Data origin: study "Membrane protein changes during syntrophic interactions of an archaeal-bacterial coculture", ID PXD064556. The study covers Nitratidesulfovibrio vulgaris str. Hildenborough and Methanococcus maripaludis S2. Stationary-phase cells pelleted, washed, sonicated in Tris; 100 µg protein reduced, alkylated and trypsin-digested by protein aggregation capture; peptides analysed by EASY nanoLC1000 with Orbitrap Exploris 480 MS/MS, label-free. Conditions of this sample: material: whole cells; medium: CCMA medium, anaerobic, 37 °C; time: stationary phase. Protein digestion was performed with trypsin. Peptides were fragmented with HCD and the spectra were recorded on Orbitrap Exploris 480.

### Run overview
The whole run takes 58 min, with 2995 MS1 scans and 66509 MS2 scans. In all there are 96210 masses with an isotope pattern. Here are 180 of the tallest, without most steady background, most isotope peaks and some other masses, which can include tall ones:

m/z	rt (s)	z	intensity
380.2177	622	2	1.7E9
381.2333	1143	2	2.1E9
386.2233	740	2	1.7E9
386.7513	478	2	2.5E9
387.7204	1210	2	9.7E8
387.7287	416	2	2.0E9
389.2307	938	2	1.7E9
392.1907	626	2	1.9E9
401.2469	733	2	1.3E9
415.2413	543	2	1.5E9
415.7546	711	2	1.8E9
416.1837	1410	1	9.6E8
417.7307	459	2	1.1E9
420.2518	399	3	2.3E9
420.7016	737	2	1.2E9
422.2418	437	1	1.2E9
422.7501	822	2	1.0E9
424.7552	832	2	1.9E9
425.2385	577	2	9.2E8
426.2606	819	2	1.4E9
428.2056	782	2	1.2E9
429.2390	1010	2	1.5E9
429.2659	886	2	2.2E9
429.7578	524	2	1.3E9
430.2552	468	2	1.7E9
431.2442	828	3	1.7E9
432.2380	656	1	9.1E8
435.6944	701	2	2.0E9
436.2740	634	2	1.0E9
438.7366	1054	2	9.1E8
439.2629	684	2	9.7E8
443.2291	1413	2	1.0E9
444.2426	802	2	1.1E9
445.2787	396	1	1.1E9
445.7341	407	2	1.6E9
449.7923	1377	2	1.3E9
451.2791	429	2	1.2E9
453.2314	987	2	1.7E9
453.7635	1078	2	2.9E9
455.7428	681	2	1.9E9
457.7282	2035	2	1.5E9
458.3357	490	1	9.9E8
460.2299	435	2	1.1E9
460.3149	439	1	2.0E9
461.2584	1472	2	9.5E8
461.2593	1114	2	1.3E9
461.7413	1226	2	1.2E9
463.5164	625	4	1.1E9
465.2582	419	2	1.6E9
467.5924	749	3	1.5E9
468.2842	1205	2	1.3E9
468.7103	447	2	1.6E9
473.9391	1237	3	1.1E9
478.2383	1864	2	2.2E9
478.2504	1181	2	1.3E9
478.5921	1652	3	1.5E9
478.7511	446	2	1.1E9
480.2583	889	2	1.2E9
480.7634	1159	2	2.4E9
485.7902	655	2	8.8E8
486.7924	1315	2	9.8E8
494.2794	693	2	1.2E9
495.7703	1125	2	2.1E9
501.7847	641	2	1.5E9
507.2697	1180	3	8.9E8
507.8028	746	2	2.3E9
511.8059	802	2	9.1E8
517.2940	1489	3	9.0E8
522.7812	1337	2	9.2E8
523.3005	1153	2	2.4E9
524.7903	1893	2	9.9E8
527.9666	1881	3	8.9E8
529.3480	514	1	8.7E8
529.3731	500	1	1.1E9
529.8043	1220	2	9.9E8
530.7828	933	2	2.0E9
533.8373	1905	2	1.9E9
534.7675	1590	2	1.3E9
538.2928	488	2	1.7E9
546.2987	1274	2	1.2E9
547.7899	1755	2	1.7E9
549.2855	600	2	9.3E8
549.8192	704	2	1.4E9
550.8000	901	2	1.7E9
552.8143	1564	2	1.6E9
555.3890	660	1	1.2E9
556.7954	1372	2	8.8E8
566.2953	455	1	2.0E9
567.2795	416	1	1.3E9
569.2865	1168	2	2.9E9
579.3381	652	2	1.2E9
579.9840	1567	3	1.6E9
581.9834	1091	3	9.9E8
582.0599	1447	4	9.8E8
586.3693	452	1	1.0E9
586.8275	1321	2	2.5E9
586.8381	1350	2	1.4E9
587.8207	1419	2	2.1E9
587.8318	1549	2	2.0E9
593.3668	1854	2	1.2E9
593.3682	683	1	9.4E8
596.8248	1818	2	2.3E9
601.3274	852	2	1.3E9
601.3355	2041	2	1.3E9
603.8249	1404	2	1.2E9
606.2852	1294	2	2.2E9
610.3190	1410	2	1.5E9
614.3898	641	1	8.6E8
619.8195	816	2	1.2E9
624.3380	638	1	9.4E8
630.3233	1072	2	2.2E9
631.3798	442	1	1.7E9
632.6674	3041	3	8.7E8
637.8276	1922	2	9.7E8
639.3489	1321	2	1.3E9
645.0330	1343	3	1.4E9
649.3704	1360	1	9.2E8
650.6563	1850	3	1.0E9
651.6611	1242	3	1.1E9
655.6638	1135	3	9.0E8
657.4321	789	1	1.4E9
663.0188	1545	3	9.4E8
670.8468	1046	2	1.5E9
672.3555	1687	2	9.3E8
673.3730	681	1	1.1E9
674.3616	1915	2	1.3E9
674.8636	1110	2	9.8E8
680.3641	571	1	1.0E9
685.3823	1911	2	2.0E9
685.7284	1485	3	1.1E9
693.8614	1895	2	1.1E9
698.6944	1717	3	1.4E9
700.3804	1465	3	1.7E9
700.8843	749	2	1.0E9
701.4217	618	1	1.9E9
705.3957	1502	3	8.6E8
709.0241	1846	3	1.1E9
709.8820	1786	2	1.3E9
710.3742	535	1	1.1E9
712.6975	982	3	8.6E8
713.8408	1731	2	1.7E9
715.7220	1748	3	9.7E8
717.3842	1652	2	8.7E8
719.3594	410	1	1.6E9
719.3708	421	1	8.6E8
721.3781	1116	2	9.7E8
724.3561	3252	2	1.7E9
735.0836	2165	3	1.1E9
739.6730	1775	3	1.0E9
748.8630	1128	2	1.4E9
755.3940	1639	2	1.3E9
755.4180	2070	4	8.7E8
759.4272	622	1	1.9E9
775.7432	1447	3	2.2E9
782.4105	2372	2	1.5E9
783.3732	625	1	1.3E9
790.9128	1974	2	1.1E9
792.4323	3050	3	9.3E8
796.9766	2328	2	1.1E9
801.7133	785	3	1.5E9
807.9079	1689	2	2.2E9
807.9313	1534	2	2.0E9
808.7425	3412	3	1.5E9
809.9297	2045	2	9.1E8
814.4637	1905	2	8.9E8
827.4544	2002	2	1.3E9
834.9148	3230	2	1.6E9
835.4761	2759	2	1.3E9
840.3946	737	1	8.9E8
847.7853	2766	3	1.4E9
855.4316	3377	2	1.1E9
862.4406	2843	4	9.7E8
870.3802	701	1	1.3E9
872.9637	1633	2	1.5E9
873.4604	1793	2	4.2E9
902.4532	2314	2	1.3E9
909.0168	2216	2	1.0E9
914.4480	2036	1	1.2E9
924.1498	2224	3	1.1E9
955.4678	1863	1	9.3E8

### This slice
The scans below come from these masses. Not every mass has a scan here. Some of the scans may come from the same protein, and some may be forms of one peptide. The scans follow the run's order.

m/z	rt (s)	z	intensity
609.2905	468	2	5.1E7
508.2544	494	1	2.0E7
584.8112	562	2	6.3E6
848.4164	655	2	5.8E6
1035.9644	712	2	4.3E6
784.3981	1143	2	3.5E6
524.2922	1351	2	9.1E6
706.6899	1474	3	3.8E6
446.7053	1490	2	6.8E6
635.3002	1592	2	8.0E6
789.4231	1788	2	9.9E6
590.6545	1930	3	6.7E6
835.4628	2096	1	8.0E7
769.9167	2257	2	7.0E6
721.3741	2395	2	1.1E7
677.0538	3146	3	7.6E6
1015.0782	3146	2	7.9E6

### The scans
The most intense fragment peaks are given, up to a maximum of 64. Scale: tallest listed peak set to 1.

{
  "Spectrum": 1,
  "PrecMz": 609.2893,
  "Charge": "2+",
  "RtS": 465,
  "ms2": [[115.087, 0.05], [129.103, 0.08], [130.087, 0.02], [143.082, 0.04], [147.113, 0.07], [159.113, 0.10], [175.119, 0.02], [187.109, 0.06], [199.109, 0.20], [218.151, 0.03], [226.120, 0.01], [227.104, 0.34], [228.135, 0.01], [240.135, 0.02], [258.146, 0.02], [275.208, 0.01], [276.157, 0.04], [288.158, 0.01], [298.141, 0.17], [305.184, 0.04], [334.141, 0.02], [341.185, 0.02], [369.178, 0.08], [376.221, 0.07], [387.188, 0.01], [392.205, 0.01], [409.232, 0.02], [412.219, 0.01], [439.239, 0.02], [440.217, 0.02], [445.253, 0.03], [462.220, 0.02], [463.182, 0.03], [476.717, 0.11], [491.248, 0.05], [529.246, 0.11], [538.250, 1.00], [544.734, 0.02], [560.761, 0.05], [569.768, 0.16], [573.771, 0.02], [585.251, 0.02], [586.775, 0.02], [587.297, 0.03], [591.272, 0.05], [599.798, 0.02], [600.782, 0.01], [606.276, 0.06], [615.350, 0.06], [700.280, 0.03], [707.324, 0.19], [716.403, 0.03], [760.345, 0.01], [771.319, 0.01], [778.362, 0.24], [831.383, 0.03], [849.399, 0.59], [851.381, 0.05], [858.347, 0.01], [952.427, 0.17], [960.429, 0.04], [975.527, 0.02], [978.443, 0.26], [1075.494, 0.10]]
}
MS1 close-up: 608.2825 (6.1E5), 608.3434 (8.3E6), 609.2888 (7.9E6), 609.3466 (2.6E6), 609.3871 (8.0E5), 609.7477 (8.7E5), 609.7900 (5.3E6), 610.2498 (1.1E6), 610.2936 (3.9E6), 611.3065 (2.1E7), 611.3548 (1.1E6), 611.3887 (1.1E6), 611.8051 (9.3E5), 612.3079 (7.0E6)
Fragment ions: 115.087 = a2; 129.103 = y1-18; 130.087 = y1-17; 143.082 = b2; 147.113 = y1; 199.109 = internal-PE-28; 218.151 = y2; 227.104 = internal-PE; 240.135 = b3; 288.158 = y3-17; 298.141 = internal-APE; 305.184 = y3; 341.185 = a4; 369.178 = b4; 376.221 = y4; 412.219 = a5; 440.217 = b5; 491.248 = y5; 529.246 = y11-18^2; 538.250 = y11^2; 573.771 = y12^2; 585.251 = internal-PEAATD; 606.276 = y6; 707.324 = y7; 760.345 = y8-18; 778.362 = y8; 831.383 = y9-18; 849.399 = y9; 960.429 = y10-18; 978.443 = y10; 1075.494 = y11
Sequences that fit:
- AAPEAATDDASAK (confidence 0.99)
From: DNA polymerase I (polA, Q72ES3, Nitratidesulfovibrio vulgaris)

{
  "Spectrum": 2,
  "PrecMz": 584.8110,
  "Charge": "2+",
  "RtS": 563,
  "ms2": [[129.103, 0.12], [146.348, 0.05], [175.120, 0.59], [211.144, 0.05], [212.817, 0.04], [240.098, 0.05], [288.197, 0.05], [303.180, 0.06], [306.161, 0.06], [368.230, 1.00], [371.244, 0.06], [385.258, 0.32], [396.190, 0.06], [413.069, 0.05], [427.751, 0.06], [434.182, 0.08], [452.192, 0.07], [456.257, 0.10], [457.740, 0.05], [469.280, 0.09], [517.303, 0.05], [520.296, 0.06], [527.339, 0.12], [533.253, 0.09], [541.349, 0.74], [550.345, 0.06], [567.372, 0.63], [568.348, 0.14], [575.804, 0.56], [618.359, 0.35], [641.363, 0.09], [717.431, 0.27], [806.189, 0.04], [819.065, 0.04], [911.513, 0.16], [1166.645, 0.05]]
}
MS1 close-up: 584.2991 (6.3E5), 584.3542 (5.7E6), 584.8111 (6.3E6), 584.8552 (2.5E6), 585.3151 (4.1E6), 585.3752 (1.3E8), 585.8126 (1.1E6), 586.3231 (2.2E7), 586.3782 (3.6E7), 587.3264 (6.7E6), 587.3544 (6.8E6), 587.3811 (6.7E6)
Fragment ions: 175.120 = y1; 240.098 = b2-18; 303.180 = y3; 427.751 = y8^2; 434.182 = b4-18; 452.192 = b4; 456.257 = y9^2; 520.296 = y10^2; 533.253 = b5-18; 575.804 = parent-18^2; 618.359 = y6; 717.431 = y7; 911.513 = y9
Sequences that fit:
- EQGHVTTLAGR (confidence 0.99)
From: DNA polymerase I (polA, Q72ES3, Nitratidesulfovibrio vulgaris)

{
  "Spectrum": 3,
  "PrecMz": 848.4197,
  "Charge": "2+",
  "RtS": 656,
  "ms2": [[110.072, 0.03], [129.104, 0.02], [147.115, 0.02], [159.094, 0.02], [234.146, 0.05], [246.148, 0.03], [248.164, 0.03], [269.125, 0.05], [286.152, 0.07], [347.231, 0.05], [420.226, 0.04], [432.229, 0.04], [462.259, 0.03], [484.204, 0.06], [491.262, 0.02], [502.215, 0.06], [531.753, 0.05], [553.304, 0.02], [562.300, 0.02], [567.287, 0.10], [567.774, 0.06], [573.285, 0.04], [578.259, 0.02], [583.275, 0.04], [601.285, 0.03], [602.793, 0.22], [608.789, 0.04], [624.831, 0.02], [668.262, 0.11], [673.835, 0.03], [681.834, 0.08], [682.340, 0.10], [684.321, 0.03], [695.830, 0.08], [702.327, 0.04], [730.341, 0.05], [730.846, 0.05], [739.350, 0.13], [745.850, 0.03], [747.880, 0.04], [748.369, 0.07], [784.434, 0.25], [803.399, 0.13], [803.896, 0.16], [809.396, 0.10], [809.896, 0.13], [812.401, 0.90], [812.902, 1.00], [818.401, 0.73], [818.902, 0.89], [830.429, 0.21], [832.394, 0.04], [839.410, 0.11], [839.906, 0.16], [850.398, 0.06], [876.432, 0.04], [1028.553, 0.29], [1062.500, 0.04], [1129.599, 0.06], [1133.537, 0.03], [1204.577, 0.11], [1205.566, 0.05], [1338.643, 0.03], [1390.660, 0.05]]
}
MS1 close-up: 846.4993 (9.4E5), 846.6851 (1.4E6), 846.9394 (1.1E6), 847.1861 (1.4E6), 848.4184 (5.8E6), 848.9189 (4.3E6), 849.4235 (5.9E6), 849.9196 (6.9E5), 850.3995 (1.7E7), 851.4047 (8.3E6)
Fragment ions: 110.072 = imm. H; 624.831 = y14-18^2; 668.262 = b6; 839.410 = parent-18^2; 839.906 = parent-17^2; 1028.553 = y12; 1129.599 = y13
Sequences that fit:
- NDAEHTPAGATGAGGTLR (confidence 0.60)
- none of these (confidence 0.40)
From: DNA polymerase I (polA, Q72ES3, Nitratidesulfovibrio vulgaris), if the peptide is right

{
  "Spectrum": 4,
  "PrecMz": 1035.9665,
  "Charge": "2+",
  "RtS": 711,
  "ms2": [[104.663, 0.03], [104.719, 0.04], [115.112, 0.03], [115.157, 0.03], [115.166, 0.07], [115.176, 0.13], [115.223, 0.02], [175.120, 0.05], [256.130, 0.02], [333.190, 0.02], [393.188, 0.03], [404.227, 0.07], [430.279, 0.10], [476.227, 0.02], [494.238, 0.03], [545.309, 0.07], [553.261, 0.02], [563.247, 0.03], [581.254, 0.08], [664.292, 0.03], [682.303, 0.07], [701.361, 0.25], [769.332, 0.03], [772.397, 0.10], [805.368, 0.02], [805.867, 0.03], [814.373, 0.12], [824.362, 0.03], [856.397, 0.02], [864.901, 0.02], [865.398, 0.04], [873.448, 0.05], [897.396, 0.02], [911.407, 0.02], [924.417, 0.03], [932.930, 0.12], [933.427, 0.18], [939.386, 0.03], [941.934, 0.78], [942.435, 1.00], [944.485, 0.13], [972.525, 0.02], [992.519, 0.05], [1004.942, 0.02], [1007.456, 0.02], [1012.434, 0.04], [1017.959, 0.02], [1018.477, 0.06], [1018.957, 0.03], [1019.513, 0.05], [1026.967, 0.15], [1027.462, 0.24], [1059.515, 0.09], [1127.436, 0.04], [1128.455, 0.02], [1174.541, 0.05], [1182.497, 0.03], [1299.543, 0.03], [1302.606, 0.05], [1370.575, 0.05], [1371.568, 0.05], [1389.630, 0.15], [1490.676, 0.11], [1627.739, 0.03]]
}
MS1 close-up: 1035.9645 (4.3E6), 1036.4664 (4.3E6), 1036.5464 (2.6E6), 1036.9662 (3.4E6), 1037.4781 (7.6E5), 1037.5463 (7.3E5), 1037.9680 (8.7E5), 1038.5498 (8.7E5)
Fragment ions: 175.120 = y1; 256.130 = internal-PGT; 333.190 = y3; 393.188 = internal-PGTH; 404.227 = y4; 494.238 = internal-PGTHT; 553.261 = a6; 563.247 = b6-18; 581.254 = b6; 664.292 = b7-18; 682.303 = b7; 701.361 = y7; 769.332 = b8; 772.397 = y8; 805.368 = y16-18^2; 805.867 = y16-17^2; 814.373 = y16^2; 864.901 = y17^2; 865.398 = y17^2 isotope; 873.448 = y9; 897.396 = b9; 932.930 = y19-18^2; 933.427 = y19-17^2; 941.934 = y19^2; 942.435 = y19^2 isotope; 944.485 = y10; 1007.456 = y20^2; 1012.434 = b10; 1026.967 = parent-18^2; 1027.462 = parent-17^2; 1059.515 = y11; 1127.436 = b11; 1174.541 = y12; 1299.543 = b13; 1302.606 = y13; 1370.575 = b14; 1371.568 = b14 isotope; 1389.630 = y14; 1490.676 = y15; 1627.739 = y16
Sequences that fit:
- GMPGTHTSQDDATAPAEAASR (confidence 0.99)
From: DNA polymerase I (polA, Q72ES3, Nitratidesulfovibrio vulgaris)

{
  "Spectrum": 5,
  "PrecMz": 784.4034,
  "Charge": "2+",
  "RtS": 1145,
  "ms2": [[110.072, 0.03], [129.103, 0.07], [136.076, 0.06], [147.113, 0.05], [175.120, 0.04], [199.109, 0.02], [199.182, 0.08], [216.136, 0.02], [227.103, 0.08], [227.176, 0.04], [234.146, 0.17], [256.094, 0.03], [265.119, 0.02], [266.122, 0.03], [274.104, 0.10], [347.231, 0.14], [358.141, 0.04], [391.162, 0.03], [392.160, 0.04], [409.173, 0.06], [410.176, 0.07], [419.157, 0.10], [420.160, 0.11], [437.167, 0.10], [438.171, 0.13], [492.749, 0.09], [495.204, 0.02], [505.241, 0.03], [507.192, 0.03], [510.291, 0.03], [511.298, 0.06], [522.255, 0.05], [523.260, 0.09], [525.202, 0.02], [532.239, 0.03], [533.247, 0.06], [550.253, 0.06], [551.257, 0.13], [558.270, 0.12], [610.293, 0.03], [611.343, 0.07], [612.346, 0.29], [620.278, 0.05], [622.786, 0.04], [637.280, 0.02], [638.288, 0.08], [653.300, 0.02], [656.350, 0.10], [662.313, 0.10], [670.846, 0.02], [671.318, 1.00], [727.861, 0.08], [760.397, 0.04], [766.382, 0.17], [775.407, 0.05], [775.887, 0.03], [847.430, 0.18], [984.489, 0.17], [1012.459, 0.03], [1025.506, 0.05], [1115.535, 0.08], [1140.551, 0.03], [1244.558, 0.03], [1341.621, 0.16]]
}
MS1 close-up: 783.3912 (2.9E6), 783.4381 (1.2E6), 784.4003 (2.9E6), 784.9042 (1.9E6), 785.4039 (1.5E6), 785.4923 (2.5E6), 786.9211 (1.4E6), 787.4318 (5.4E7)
Fragment ions: 110.072 = imm. H; 175.120 = y1; 199.109 = internal-PE-28; 199.182 = a2; 227.103 = internal-PE; 227.176 = b2; 492.749 = y8^2; 495.204 = internal-PEMH; 558.270 = y9^2; 622.786 = y10^2; 662.313 = y11-18^2; 671.318 = y11^2; 727.861 = y12^2; 760.397 = y6; 775.887 = parent-17^2; 847.430 = y7; 984.489 = y8; 1115.535 = y9; 1341.621 = y11
Sequences that fit:
- LLPEMHSENTQLR (confidence 0.99)
From: DNA polymerase I (polA, Q72ES3, Nitratidesulfovibrio vulgaris)

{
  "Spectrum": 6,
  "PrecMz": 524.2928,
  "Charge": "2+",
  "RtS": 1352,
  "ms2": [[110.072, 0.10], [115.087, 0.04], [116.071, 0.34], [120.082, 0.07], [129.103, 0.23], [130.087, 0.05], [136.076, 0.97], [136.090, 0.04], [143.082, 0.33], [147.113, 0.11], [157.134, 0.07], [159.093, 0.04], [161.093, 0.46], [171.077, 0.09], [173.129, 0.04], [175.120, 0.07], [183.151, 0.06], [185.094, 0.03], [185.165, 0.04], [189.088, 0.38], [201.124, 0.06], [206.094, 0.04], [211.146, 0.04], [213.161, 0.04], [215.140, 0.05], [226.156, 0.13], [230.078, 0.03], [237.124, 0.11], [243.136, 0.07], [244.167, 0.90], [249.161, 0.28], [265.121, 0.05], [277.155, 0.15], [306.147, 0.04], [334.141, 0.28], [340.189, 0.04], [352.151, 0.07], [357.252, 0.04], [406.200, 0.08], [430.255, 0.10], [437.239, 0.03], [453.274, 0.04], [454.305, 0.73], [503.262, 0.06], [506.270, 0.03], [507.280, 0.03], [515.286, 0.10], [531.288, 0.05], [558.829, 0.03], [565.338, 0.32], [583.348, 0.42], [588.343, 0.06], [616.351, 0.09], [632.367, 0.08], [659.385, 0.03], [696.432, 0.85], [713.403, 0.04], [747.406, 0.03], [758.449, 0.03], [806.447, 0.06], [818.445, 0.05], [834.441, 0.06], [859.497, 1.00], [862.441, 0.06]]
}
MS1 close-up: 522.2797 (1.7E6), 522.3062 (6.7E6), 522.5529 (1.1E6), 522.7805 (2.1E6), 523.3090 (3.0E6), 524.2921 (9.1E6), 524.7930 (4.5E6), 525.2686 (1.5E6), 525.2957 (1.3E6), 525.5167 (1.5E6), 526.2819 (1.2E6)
Fragment ions: 129.103 = y1-18; 130.087 = y1-17; 136.076 = imm. Y; 147.113 = y1; 161.093 = a2; 171.077 = b2-18; 183.151 = internal-PL-28; 189.088 = b2; 211.146 = internal-PL; 215.140 = internal-LE-28; 226.156 = y2-18; 237.124 = internal-TY-28; 243.136 = internal-LE; 244.167 = y2; 249.161 = internal-YL-28; 265.121 = internal-TY; 277.155 = internal-YL; 334.141 = b3-18; 340.189 = internal-LEP; 352.151 = b3; 357.252 = y3; 406.200 = internal-YLE; 430.255 = y7^2; 437.239 = internal-EPLP; 453.274 = internal-LEPL; 454.305 = y4; 515.286 = parent-18^2; 565.338 = y5-18; 583.348 = y5; 696.432 = y6; 859.497 = y7
Sequences that fit:
- STYLEPLPK (confidence 0.99)
From: DNA polymerase I (polA, Q72ES3, Nitratidesulfovibrio vulgaris)

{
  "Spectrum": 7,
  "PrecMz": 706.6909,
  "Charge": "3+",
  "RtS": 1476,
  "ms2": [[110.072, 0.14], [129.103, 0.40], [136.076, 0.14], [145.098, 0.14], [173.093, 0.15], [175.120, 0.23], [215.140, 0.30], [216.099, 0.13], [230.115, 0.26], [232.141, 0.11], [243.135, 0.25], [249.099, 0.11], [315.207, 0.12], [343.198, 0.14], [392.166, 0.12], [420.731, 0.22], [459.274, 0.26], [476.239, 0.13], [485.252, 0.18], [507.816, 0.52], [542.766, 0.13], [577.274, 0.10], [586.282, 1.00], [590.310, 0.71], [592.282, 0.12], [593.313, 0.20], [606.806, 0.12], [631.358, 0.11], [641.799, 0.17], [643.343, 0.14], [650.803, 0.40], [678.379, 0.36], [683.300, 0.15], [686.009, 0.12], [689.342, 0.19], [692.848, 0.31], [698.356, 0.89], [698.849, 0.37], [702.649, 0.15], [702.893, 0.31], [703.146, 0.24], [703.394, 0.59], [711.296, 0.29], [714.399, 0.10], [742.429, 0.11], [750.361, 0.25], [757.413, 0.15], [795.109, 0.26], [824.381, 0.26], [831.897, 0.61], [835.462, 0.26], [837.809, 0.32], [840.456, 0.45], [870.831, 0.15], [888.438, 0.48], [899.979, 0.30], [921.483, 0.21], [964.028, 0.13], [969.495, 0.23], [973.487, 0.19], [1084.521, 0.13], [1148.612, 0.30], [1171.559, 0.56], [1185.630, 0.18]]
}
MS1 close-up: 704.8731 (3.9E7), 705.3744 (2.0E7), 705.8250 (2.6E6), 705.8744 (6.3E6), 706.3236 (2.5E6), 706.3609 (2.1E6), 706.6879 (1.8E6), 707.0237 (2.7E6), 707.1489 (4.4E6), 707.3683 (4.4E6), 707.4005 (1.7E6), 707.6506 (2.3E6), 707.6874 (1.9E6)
Fragment ions: 136.076 = imm. Y; 145.098 = a2; 173.093 = b2; 175.120 = y1; 230.115 = b3; 315.207 = a4; 343.198 = b4; 606.806 = y10^2; 692.848 = y12^2; 750.361 = y13^2; 831.897 = y14^2; 888.438 = y15^2; 973.487 = y17^2
Sequences that fit:
- TAGLLYDTAPEDVTPDQRR (confidence 0.99)
From: DNA polymerase I (polA, Q72ES3, Nitratidesulfovibrio vulgaris)

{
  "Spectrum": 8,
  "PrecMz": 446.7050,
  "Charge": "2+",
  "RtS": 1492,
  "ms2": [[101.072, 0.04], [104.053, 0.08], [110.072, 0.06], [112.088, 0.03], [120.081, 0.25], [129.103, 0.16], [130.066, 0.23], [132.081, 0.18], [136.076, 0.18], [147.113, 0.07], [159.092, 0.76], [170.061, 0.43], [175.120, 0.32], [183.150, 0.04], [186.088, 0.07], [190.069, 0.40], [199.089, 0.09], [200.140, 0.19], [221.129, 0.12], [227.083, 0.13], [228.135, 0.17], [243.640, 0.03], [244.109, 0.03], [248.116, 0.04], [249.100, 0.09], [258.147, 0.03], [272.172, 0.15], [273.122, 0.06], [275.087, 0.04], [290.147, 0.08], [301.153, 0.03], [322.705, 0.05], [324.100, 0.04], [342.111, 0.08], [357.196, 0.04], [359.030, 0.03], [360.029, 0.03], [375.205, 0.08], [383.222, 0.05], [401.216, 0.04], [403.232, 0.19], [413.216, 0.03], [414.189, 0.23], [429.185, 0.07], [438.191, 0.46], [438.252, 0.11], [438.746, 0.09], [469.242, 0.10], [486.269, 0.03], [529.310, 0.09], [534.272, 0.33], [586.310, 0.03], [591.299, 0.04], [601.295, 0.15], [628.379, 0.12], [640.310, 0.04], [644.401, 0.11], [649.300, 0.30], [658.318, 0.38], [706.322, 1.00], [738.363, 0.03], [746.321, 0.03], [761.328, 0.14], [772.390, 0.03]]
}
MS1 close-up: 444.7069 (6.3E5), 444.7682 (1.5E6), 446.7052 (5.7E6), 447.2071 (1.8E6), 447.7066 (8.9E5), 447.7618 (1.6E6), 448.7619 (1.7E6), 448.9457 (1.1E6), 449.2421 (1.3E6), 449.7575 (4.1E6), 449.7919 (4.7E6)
Fragment ions: 104.053 = imm. M; 112.088 = imm. R-17; 159.092 = imm. W; 175.120 = y1; 244.109 = b2; 273.122 = y2-17; 290.147 = y2; 403.232 = y3; 438.191 = parent-17^2; 534.272 = y4; 649.300 = y5; 706.322 = y6
Sequences that fit:
- WGDMLDR (confidence 0.99)
From: DNA polymerase I (polA, Q72ES3, Nitratidesulfovibrio vulgaris)

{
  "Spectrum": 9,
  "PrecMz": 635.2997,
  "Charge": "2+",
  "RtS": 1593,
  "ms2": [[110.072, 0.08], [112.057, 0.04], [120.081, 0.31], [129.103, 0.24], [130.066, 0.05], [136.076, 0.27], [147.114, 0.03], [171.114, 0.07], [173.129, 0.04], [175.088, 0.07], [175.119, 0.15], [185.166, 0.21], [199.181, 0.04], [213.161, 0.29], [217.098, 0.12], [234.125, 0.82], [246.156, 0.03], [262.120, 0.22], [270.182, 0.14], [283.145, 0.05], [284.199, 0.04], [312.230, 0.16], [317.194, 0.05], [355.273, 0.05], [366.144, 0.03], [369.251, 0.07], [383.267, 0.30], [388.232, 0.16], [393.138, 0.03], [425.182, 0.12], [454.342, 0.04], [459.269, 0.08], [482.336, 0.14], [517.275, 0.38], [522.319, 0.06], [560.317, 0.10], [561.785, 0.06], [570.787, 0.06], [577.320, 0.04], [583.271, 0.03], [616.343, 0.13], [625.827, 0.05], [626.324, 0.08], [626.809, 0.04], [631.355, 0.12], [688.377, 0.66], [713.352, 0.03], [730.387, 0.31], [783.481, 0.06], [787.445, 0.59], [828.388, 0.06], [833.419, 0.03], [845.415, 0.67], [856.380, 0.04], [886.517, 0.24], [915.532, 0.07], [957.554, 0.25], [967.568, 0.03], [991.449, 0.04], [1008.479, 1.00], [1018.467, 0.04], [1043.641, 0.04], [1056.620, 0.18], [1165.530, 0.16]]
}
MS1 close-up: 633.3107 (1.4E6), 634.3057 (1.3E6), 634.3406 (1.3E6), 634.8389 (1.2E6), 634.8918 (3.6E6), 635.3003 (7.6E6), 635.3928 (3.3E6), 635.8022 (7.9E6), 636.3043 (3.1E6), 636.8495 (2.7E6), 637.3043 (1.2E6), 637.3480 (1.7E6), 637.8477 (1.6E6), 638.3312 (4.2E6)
Fragment ions: 120.081 = imm. F; 136.076 = imm. Y; 175.119 = y1; 234.125 = a2; 246.156 = y2; 262.120 = b2; 317.194 = y3; 388.232 = y4; 425.182 = b3; 517.275 = y5; 616.343 = y6; 730.387 = y7; 828.388 = y8-17; 845.415 = y8; 991.449 = y9-17; 1008.479 = y9
Sequences that fit:
- NFYDNVEAAAR (confidence 0.99)
From: DNA polymerase I (polA, Q72ES3, Nitratidesulfovibrio vulgaris)
Probably mixed in: LVVAVVGATGAVGR, charge 2, m/z 634.89; its peaks: 213.161 = b2; 312.230 = b3; 383.267 = b4; 459.269 = y5; 482.336 = b5; 560.317 = y6; 631.355 = y7; 688.377 = y8; 787.445 = y9; 886.517 = y10; 957.554 = y11; 1056.620 = y12

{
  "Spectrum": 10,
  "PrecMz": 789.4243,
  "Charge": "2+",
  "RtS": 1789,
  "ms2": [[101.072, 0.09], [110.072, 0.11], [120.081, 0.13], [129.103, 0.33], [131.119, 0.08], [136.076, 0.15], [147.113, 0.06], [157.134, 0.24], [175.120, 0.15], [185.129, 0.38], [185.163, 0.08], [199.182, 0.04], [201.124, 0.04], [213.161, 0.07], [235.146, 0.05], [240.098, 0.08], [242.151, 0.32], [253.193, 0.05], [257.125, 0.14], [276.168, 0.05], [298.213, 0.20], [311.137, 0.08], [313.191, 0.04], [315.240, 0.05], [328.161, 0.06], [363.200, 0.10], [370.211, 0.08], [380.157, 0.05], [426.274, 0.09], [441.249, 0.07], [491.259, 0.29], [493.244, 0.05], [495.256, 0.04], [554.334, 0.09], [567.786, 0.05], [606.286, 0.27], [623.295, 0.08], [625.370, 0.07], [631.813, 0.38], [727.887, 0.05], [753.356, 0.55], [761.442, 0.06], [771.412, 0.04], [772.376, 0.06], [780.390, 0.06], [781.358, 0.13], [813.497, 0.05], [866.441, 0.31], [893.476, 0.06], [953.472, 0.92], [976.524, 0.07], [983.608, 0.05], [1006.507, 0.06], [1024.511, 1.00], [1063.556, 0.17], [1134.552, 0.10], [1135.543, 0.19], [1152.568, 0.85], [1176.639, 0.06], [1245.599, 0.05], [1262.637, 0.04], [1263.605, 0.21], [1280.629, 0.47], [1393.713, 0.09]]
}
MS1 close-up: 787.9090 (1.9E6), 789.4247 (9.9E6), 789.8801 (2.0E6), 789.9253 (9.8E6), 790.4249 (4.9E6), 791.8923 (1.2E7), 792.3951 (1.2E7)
Fragment ions: 101.072 = imm. Q; 120.081 = imm. F; 157.134 = a2; 175.120 = y1; 185.129 = b2; 201.124 = internal-SL; 242.151 = internal-IQ; 257.125 = internal-QQ; 276.168 = y2; 298.213 = b3; 328.161 = internal-QQA; 363.200 = y3; 370.211 = internal-IQQ; 426.274 = b4; 441.249 = internal-IQQA; 491.259 = y4; 554.334 = b5; 567.786 = y10-18^2; 606.286 = y5; 625.370 = b6; 631.813 = y11-18^2; 753.356 = y6; 866.441 = y7; 953.472 = y8; 1006.507 = y9-18; 1024.511 = y9; 1134.552 = y10-18; 1135.543 = y10-17; 1152.568 = y10; 1263.605 = y11-17; 1280.629 = y11; 1393.713 = y12
Sequences that fit:
- ALIQQASLFDQSTR (confidence 0.99)
From: DNA polymerase I (polA, Q72ES3, Nitratidesulfovibrio vulgaris)

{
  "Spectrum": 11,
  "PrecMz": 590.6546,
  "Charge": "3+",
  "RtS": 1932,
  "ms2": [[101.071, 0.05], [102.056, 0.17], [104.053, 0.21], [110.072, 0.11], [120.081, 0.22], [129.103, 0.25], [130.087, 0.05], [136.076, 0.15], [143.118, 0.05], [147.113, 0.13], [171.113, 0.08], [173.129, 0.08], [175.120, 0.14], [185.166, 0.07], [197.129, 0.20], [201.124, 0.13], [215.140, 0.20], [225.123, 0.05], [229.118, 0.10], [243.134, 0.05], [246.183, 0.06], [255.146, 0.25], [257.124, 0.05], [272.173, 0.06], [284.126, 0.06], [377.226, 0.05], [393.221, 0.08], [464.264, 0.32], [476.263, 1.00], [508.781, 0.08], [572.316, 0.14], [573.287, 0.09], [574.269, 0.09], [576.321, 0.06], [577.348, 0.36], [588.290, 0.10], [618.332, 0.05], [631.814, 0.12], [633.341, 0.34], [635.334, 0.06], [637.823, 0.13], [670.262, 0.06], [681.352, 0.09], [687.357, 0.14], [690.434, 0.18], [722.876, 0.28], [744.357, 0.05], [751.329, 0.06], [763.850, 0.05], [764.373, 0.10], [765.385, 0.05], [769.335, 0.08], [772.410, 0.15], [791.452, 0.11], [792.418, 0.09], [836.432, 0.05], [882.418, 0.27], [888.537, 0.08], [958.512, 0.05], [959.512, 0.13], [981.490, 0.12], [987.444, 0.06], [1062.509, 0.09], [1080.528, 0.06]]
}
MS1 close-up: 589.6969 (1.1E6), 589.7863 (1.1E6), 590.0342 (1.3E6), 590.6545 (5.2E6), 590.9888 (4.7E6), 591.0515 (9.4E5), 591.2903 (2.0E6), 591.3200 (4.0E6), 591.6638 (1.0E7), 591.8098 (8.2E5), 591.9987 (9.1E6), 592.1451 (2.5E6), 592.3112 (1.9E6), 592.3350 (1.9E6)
Fragment ions: 101.071 = imm. Q; 104.053 = imm. M; 110.072 = imm. H; 120.081 = imm. F; 175.120 = y1; 185.166 = a2; 464.264 = y4; 577.348 = y5; 690.434 = y6; 882.418 = b8; 888.537 = y8; 1062.509 = b10-18; 1080.528 = b10
Sequences that fit:
- VLAHMSQDPTLLAAFR (confidence 0.90)
From: DNA polymerase I (polA, Q72ES3, Nitratidesulfovibrio vulgaris)

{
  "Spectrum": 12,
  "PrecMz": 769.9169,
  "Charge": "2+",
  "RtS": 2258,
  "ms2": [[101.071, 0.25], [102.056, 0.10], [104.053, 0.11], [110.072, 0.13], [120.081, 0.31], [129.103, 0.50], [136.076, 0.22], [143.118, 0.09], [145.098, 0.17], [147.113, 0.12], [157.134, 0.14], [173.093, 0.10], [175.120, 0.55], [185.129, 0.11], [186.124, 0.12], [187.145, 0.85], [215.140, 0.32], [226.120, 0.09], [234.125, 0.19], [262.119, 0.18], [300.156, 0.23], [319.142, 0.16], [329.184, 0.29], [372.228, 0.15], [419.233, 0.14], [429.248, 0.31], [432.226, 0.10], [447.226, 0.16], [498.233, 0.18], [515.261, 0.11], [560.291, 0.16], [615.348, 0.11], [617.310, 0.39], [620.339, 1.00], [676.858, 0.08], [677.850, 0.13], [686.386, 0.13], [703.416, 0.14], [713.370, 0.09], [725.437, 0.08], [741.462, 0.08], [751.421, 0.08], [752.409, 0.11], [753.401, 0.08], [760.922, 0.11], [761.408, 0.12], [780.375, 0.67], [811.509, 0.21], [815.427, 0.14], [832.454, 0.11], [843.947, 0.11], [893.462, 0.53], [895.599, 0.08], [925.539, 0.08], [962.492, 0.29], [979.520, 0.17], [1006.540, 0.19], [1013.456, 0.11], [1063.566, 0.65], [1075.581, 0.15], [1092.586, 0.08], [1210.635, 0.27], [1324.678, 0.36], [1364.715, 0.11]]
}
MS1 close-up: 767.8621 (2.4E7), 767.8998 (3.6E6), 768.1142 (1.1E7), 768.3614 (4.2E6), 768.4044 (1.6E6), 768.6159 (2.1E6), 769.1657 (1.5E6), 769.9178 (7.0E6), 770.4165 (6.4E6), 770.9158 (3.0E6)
Fragment ions: 101.071 = imm. Q; 104.053 = imm. M; 120.081 = imm. F; 129.103 = y1-18; 136.076 = imm. Y; 147.113 = y1; 187.145 = a2; 215.140 = b2; 226.120 = internal-PQ; 234.125 = internal-NF-28; 262.119 = internal-NF; 319.142 = internal-NFG; 329.184 = b3; 372.228 = y3; 429.248 = y4; 432.226 = internal-INFG; 515.261 = b5-18; 560.291 = y5; 617.310 = y6; 780.375 = y7; 893.462 = y8; 962.492 = b9-17; 979.520 = b9; 1006.540 = y9; 1063.566 = y10; 1210.635 = y11; 1324.678 = y12
Sequences that fit:
- TINFGLIYGMGPQK (confidence 0.90)
From: DNA polymerase I (polA, Q72ES3, Nitratidesulfovibrio vulgaris)

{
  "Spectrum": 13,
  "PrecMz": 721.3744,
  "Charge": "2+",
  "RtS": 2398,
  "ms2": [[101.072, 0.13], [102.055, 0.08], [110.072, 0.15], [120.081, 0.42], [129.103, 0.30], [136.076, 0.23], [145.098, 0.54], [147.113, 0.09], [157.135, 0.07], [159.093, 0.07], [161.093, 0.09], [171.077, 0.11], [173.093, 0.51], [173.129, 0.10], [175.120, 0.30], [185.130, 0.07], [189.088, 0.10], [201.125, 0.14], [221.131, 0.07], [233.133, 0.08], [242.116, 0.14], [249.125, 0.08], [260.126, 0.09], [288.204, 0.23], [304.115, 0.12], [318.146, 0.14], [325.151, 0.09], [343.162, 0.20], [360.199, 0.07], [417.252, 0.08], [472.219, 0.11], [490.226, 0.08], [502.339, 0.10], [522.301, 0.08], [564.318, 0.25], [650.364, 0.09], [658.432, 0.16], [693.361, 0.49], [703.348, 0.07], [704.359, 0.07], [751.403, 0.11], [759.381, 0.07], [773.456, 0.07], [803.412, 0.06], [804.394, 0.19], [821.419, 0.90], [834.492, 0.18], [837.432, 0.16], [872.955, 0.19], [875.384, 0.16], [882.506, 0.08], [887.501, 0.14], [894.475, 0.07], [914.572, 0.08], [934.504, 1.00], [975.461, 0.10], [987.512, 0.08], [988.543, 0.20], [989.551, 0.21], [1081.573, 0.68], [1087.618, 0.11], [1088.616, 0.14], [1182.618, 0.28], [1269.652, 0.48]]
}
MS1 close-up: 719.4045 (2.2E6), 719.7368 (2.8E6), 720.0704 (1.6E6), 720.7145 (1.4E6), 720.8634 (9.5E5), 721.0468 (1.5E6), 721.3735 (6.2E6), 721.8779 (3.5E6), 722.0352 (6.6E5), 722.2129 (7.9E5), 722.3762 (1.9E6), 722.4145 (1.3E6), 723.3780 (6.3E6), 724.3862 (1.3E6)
Fragment ions: 101.072 = imm. Q; 102.055 = imm. E; 120.081 = imm. F; 145.098 = a2; 161.093 = internal-ST-28; 171.077 = internal-ST-18; 173.093 = b2; 175.120 = y1; 189.088 = internal-ST; 221.131 = internal-TF-28; 242.116 = b3-18; 249.125 = internal-TF; 260.126 = b3; 288.204 = y2; 343.162 = b4-18; 417.252 = y3; 564.318 = y4; 693.361 = y5; 803.412 = y6-18; 804.394 = y6-17; 821.419 = y6; 934.504 = y7; 1081.573 = y8; 1182.618 = y9; 1269.652 = y10
Sequences that fit:
- TASTFLQEFELR (confidence 0.99)
From: DNA polymerase I (polA, Q72ES3, Nitratidesulfovibrio vulgaris)
Probably mixed in: M[+15.9949]LVDDLGDVVVTNDGVTILR, charge 3, m/z 720.72; its peaks: 360.199 = b3; 502.339 = y4; 658.432 = y6; 773.456 = y7; 875.384 = b8; 887.501 = y8; 988.543 = y9; 1087.618 = y10

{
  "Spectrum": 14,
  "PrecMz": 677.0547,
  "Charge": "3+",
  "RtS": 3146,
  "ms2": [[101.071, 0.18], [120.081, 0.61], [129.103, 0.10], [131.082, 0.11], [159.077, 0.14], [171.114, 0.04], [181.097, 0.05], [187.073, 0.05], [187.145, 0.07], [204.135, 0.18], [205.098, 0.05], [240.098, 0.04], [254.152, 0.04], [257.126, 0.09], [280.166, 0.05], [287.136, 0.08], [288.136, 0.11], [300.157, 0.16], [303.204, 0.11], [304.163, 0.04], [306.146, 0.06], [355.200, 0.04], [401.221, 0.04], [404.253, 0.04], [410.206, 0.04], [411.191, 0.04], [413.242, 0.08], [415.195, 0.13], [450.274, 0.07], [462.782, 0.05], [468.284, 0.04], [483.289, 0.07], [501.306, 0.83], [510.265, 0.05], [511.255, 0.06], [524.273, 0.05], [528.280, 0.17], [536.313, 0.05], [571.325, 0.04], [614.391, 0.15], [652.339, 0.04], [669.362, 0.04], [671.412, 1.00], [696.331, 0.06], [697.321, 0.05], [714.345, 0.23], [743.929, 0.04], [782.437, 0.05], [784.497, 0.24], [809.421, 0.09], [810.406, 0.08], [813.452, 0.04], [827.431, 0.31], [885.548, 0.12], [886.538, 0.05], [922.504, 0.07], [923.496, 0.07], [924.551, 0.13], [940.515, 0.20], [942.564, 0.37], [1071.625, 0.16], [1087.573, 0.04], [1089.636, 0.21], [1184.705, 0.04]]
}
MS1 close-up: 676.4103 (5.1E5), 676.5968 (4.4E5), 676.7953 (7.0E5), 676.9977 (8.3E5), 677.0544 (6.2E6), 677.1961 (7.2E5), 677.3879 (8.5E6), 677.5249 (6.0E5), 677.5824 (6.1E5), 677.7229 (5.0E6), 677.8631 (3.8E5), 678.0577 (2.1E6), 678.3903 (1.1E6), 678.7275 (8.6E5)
Fragment ions: 101.071 = imm. Q; 120.081 = imm. F; 129.103 = y1-18; 131.082 = a2; 159.077 = b2; 171.114 = internal-LG; 187.073 = internal-GE; 204.135 = y2; 205.098 = internal-FG; 257.126 = internal-QQ; 287.136 = b3; 288.136 = internal-FGT-18; 300.157 = internal-LGE; 303.204 = y3; 306.146 = internal-FGT; 355.200 = internal-PTVG; 404.253 = y4; 413.242 = internal-LGEL; 415.195 = b4; 462.782 = y10-18^2; 501.306 = y5; 510.265 = b5-18; 511.255 = b5-17; 528.280 = b5; 536.313 = y11-18^2; 614.391 = y6; 671.412 = y7; 696.331 = b7-18; 697.321 = b7-17; 714.345 = b7; 784.497 = y8; 809.421 = b8-18; 810.406 = b8-17; 827.431 = b8; 885.548 = y9; 922.504 = b9-18; 923.496 = b9-17; 924.551 = y10-18; 940.515 = b9; 942.564 = y10; 1071.625 = y11-18; 1089.636 = y11; 1184.705 = y12-18
Sequences that fit:
- SAQQLGELLFGTLGLPTVGK (confidence 0.99)
From: DNA polymerase I (polA, Q72ES3, Nitratidesulfovibrio vulgaris)

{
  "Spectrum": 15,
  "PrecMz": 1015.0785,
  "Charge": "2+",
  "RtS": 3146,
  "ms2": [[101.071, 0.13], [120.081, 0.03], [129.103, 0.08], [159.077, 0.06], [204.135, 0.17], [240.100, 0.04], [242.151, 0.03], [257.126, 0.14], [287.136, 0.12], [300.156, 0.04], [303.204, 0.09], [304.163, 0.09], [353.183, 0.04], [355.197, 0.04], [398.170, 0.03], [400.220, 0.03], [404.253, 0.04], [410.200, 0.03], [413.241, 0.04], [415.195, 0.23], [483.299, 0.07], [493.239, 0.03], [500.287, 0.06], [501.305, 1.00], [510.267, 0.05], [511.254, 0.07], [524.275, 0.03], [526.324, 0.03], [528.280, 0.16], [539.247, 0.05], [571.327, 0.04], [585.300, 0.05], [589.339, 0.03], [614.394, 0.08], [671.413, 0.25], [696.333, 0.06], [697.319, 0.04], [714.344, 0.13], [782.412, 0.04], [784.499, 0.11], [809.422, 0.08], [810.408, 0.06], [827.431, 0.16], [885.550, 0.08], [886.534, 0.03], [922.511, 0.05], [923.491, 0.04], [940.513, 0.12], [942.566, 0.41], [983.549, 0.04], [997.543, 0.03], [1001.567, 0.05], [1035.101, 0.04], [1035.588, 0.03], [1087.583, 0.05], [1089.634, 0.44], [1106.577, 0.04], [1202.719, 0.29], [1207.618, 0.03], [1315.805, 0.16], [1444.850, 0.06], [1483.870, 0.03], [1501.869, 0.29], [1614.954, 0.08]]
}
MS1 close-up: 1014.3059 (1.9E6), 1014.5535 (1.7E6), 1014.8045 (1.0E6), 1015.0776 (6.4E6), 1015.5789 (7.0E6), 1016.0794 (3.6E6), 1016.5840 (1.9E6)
Same neutral mass as scan 14, in a different charge state and at about the same time. Shared peaks include scan 14's y4, y5, y6, y7, y8, y9, y10 and y11.
Fragment ions: 101.071 = imm. Q; 120.081 = imm. F; 129.103 = y1-18; 159.077 = b2; 204.135 = y2; 242.151 = internal-QL; 257.126 = internal-QQ; 287.136 = b3; 300.156 = internal-LGE; 303.204 = y3; 355.197 = internal-PTVG; 398.170 = b4-17; 404.253 = y4; 413.241 = internal-LGEL; 415.195 = b4; 483.299 = y5-18; 500.287 = a5; 501.305 = y5; 510.267 = b5-18; 511.254 = b5-17; 528.280 = b5; 585.300 = b6; 614.394 = y6; 671.413 = y7; 696.333 = b7-18; 697.319 = b7-17; 714.344 = b7; 784.499 = y8; 809.422 = b8-18; 810.408 = b8-17; 827.431 = b8; 885.550 = y9; 922.511 = b9-18; 923.491 = b9-17; 940.513 = b9; 942.566 = y10; 1087.583 = b10; 1089.634 = y11; 1202.719 = y12; 1315.805 = y13; 1444.850 = y14; 1483.870 = y15-18; 1501.869 = y15; 1614.954 = y16
Sequences that fit:
- SAQQLGELLFGTLGLPTVGK (confidence 0.99)
From: DNA polymerase I (polA, Q72ES3, Nitratidesulfovibrio vulgaris)

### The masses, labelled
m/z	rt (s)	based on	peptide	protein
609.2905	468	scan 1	AAPEAATDDASAK	polA
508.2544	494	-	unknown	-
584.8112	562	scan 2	EQGHVTTLAGR	polA
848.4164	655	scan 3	NDAEHTPAGATGAGGTLR (uncertain)	polA, if the peptide is right
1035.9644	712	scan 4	GMPGTHTSQDDATAPAEAASR	polA
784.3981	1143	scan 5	LLPEMHSENTQLR	polA
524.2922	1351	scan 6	STYLEPLPK	polA
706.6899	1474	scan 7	TAGLLYDTAPEDVTPDQRR	polA
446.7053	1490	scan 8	WGDMLDR	polA
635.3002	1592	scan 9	NFYDNVEAAAR	polA
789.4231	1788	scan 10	ALIQQASLFDQSTR	polA
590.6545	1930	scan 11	VLAHMSQDPTLLAAFR	polA
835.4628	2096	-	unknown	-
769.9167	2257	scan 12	TINFGLIYGMGPQK	polA
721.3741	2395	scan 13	TASTFLQEFELR	polA
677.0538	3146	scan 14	SAQQLGELLFGTLGLPTVGK	polA
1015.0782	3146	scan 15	SAQQLGELLFGTLGLPTVGK	polA

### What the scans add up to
- Scans 1, 2, 4, 5, 6, 7, 8, 9, 10, 11, 12, 13, 14 and 15: 13 peptides of DNA polymerase I (polA, Q72ES3, Nitratidesulfovibrio vulgaris). These scans cover residues 273-284, 372-392, 405-417, 434-447, 575-581, 666-685, 722-730, 796-811, 820-838, 842-855, 883-904 and 907-919 of its 1015 residues. Scan 3 may belong here too.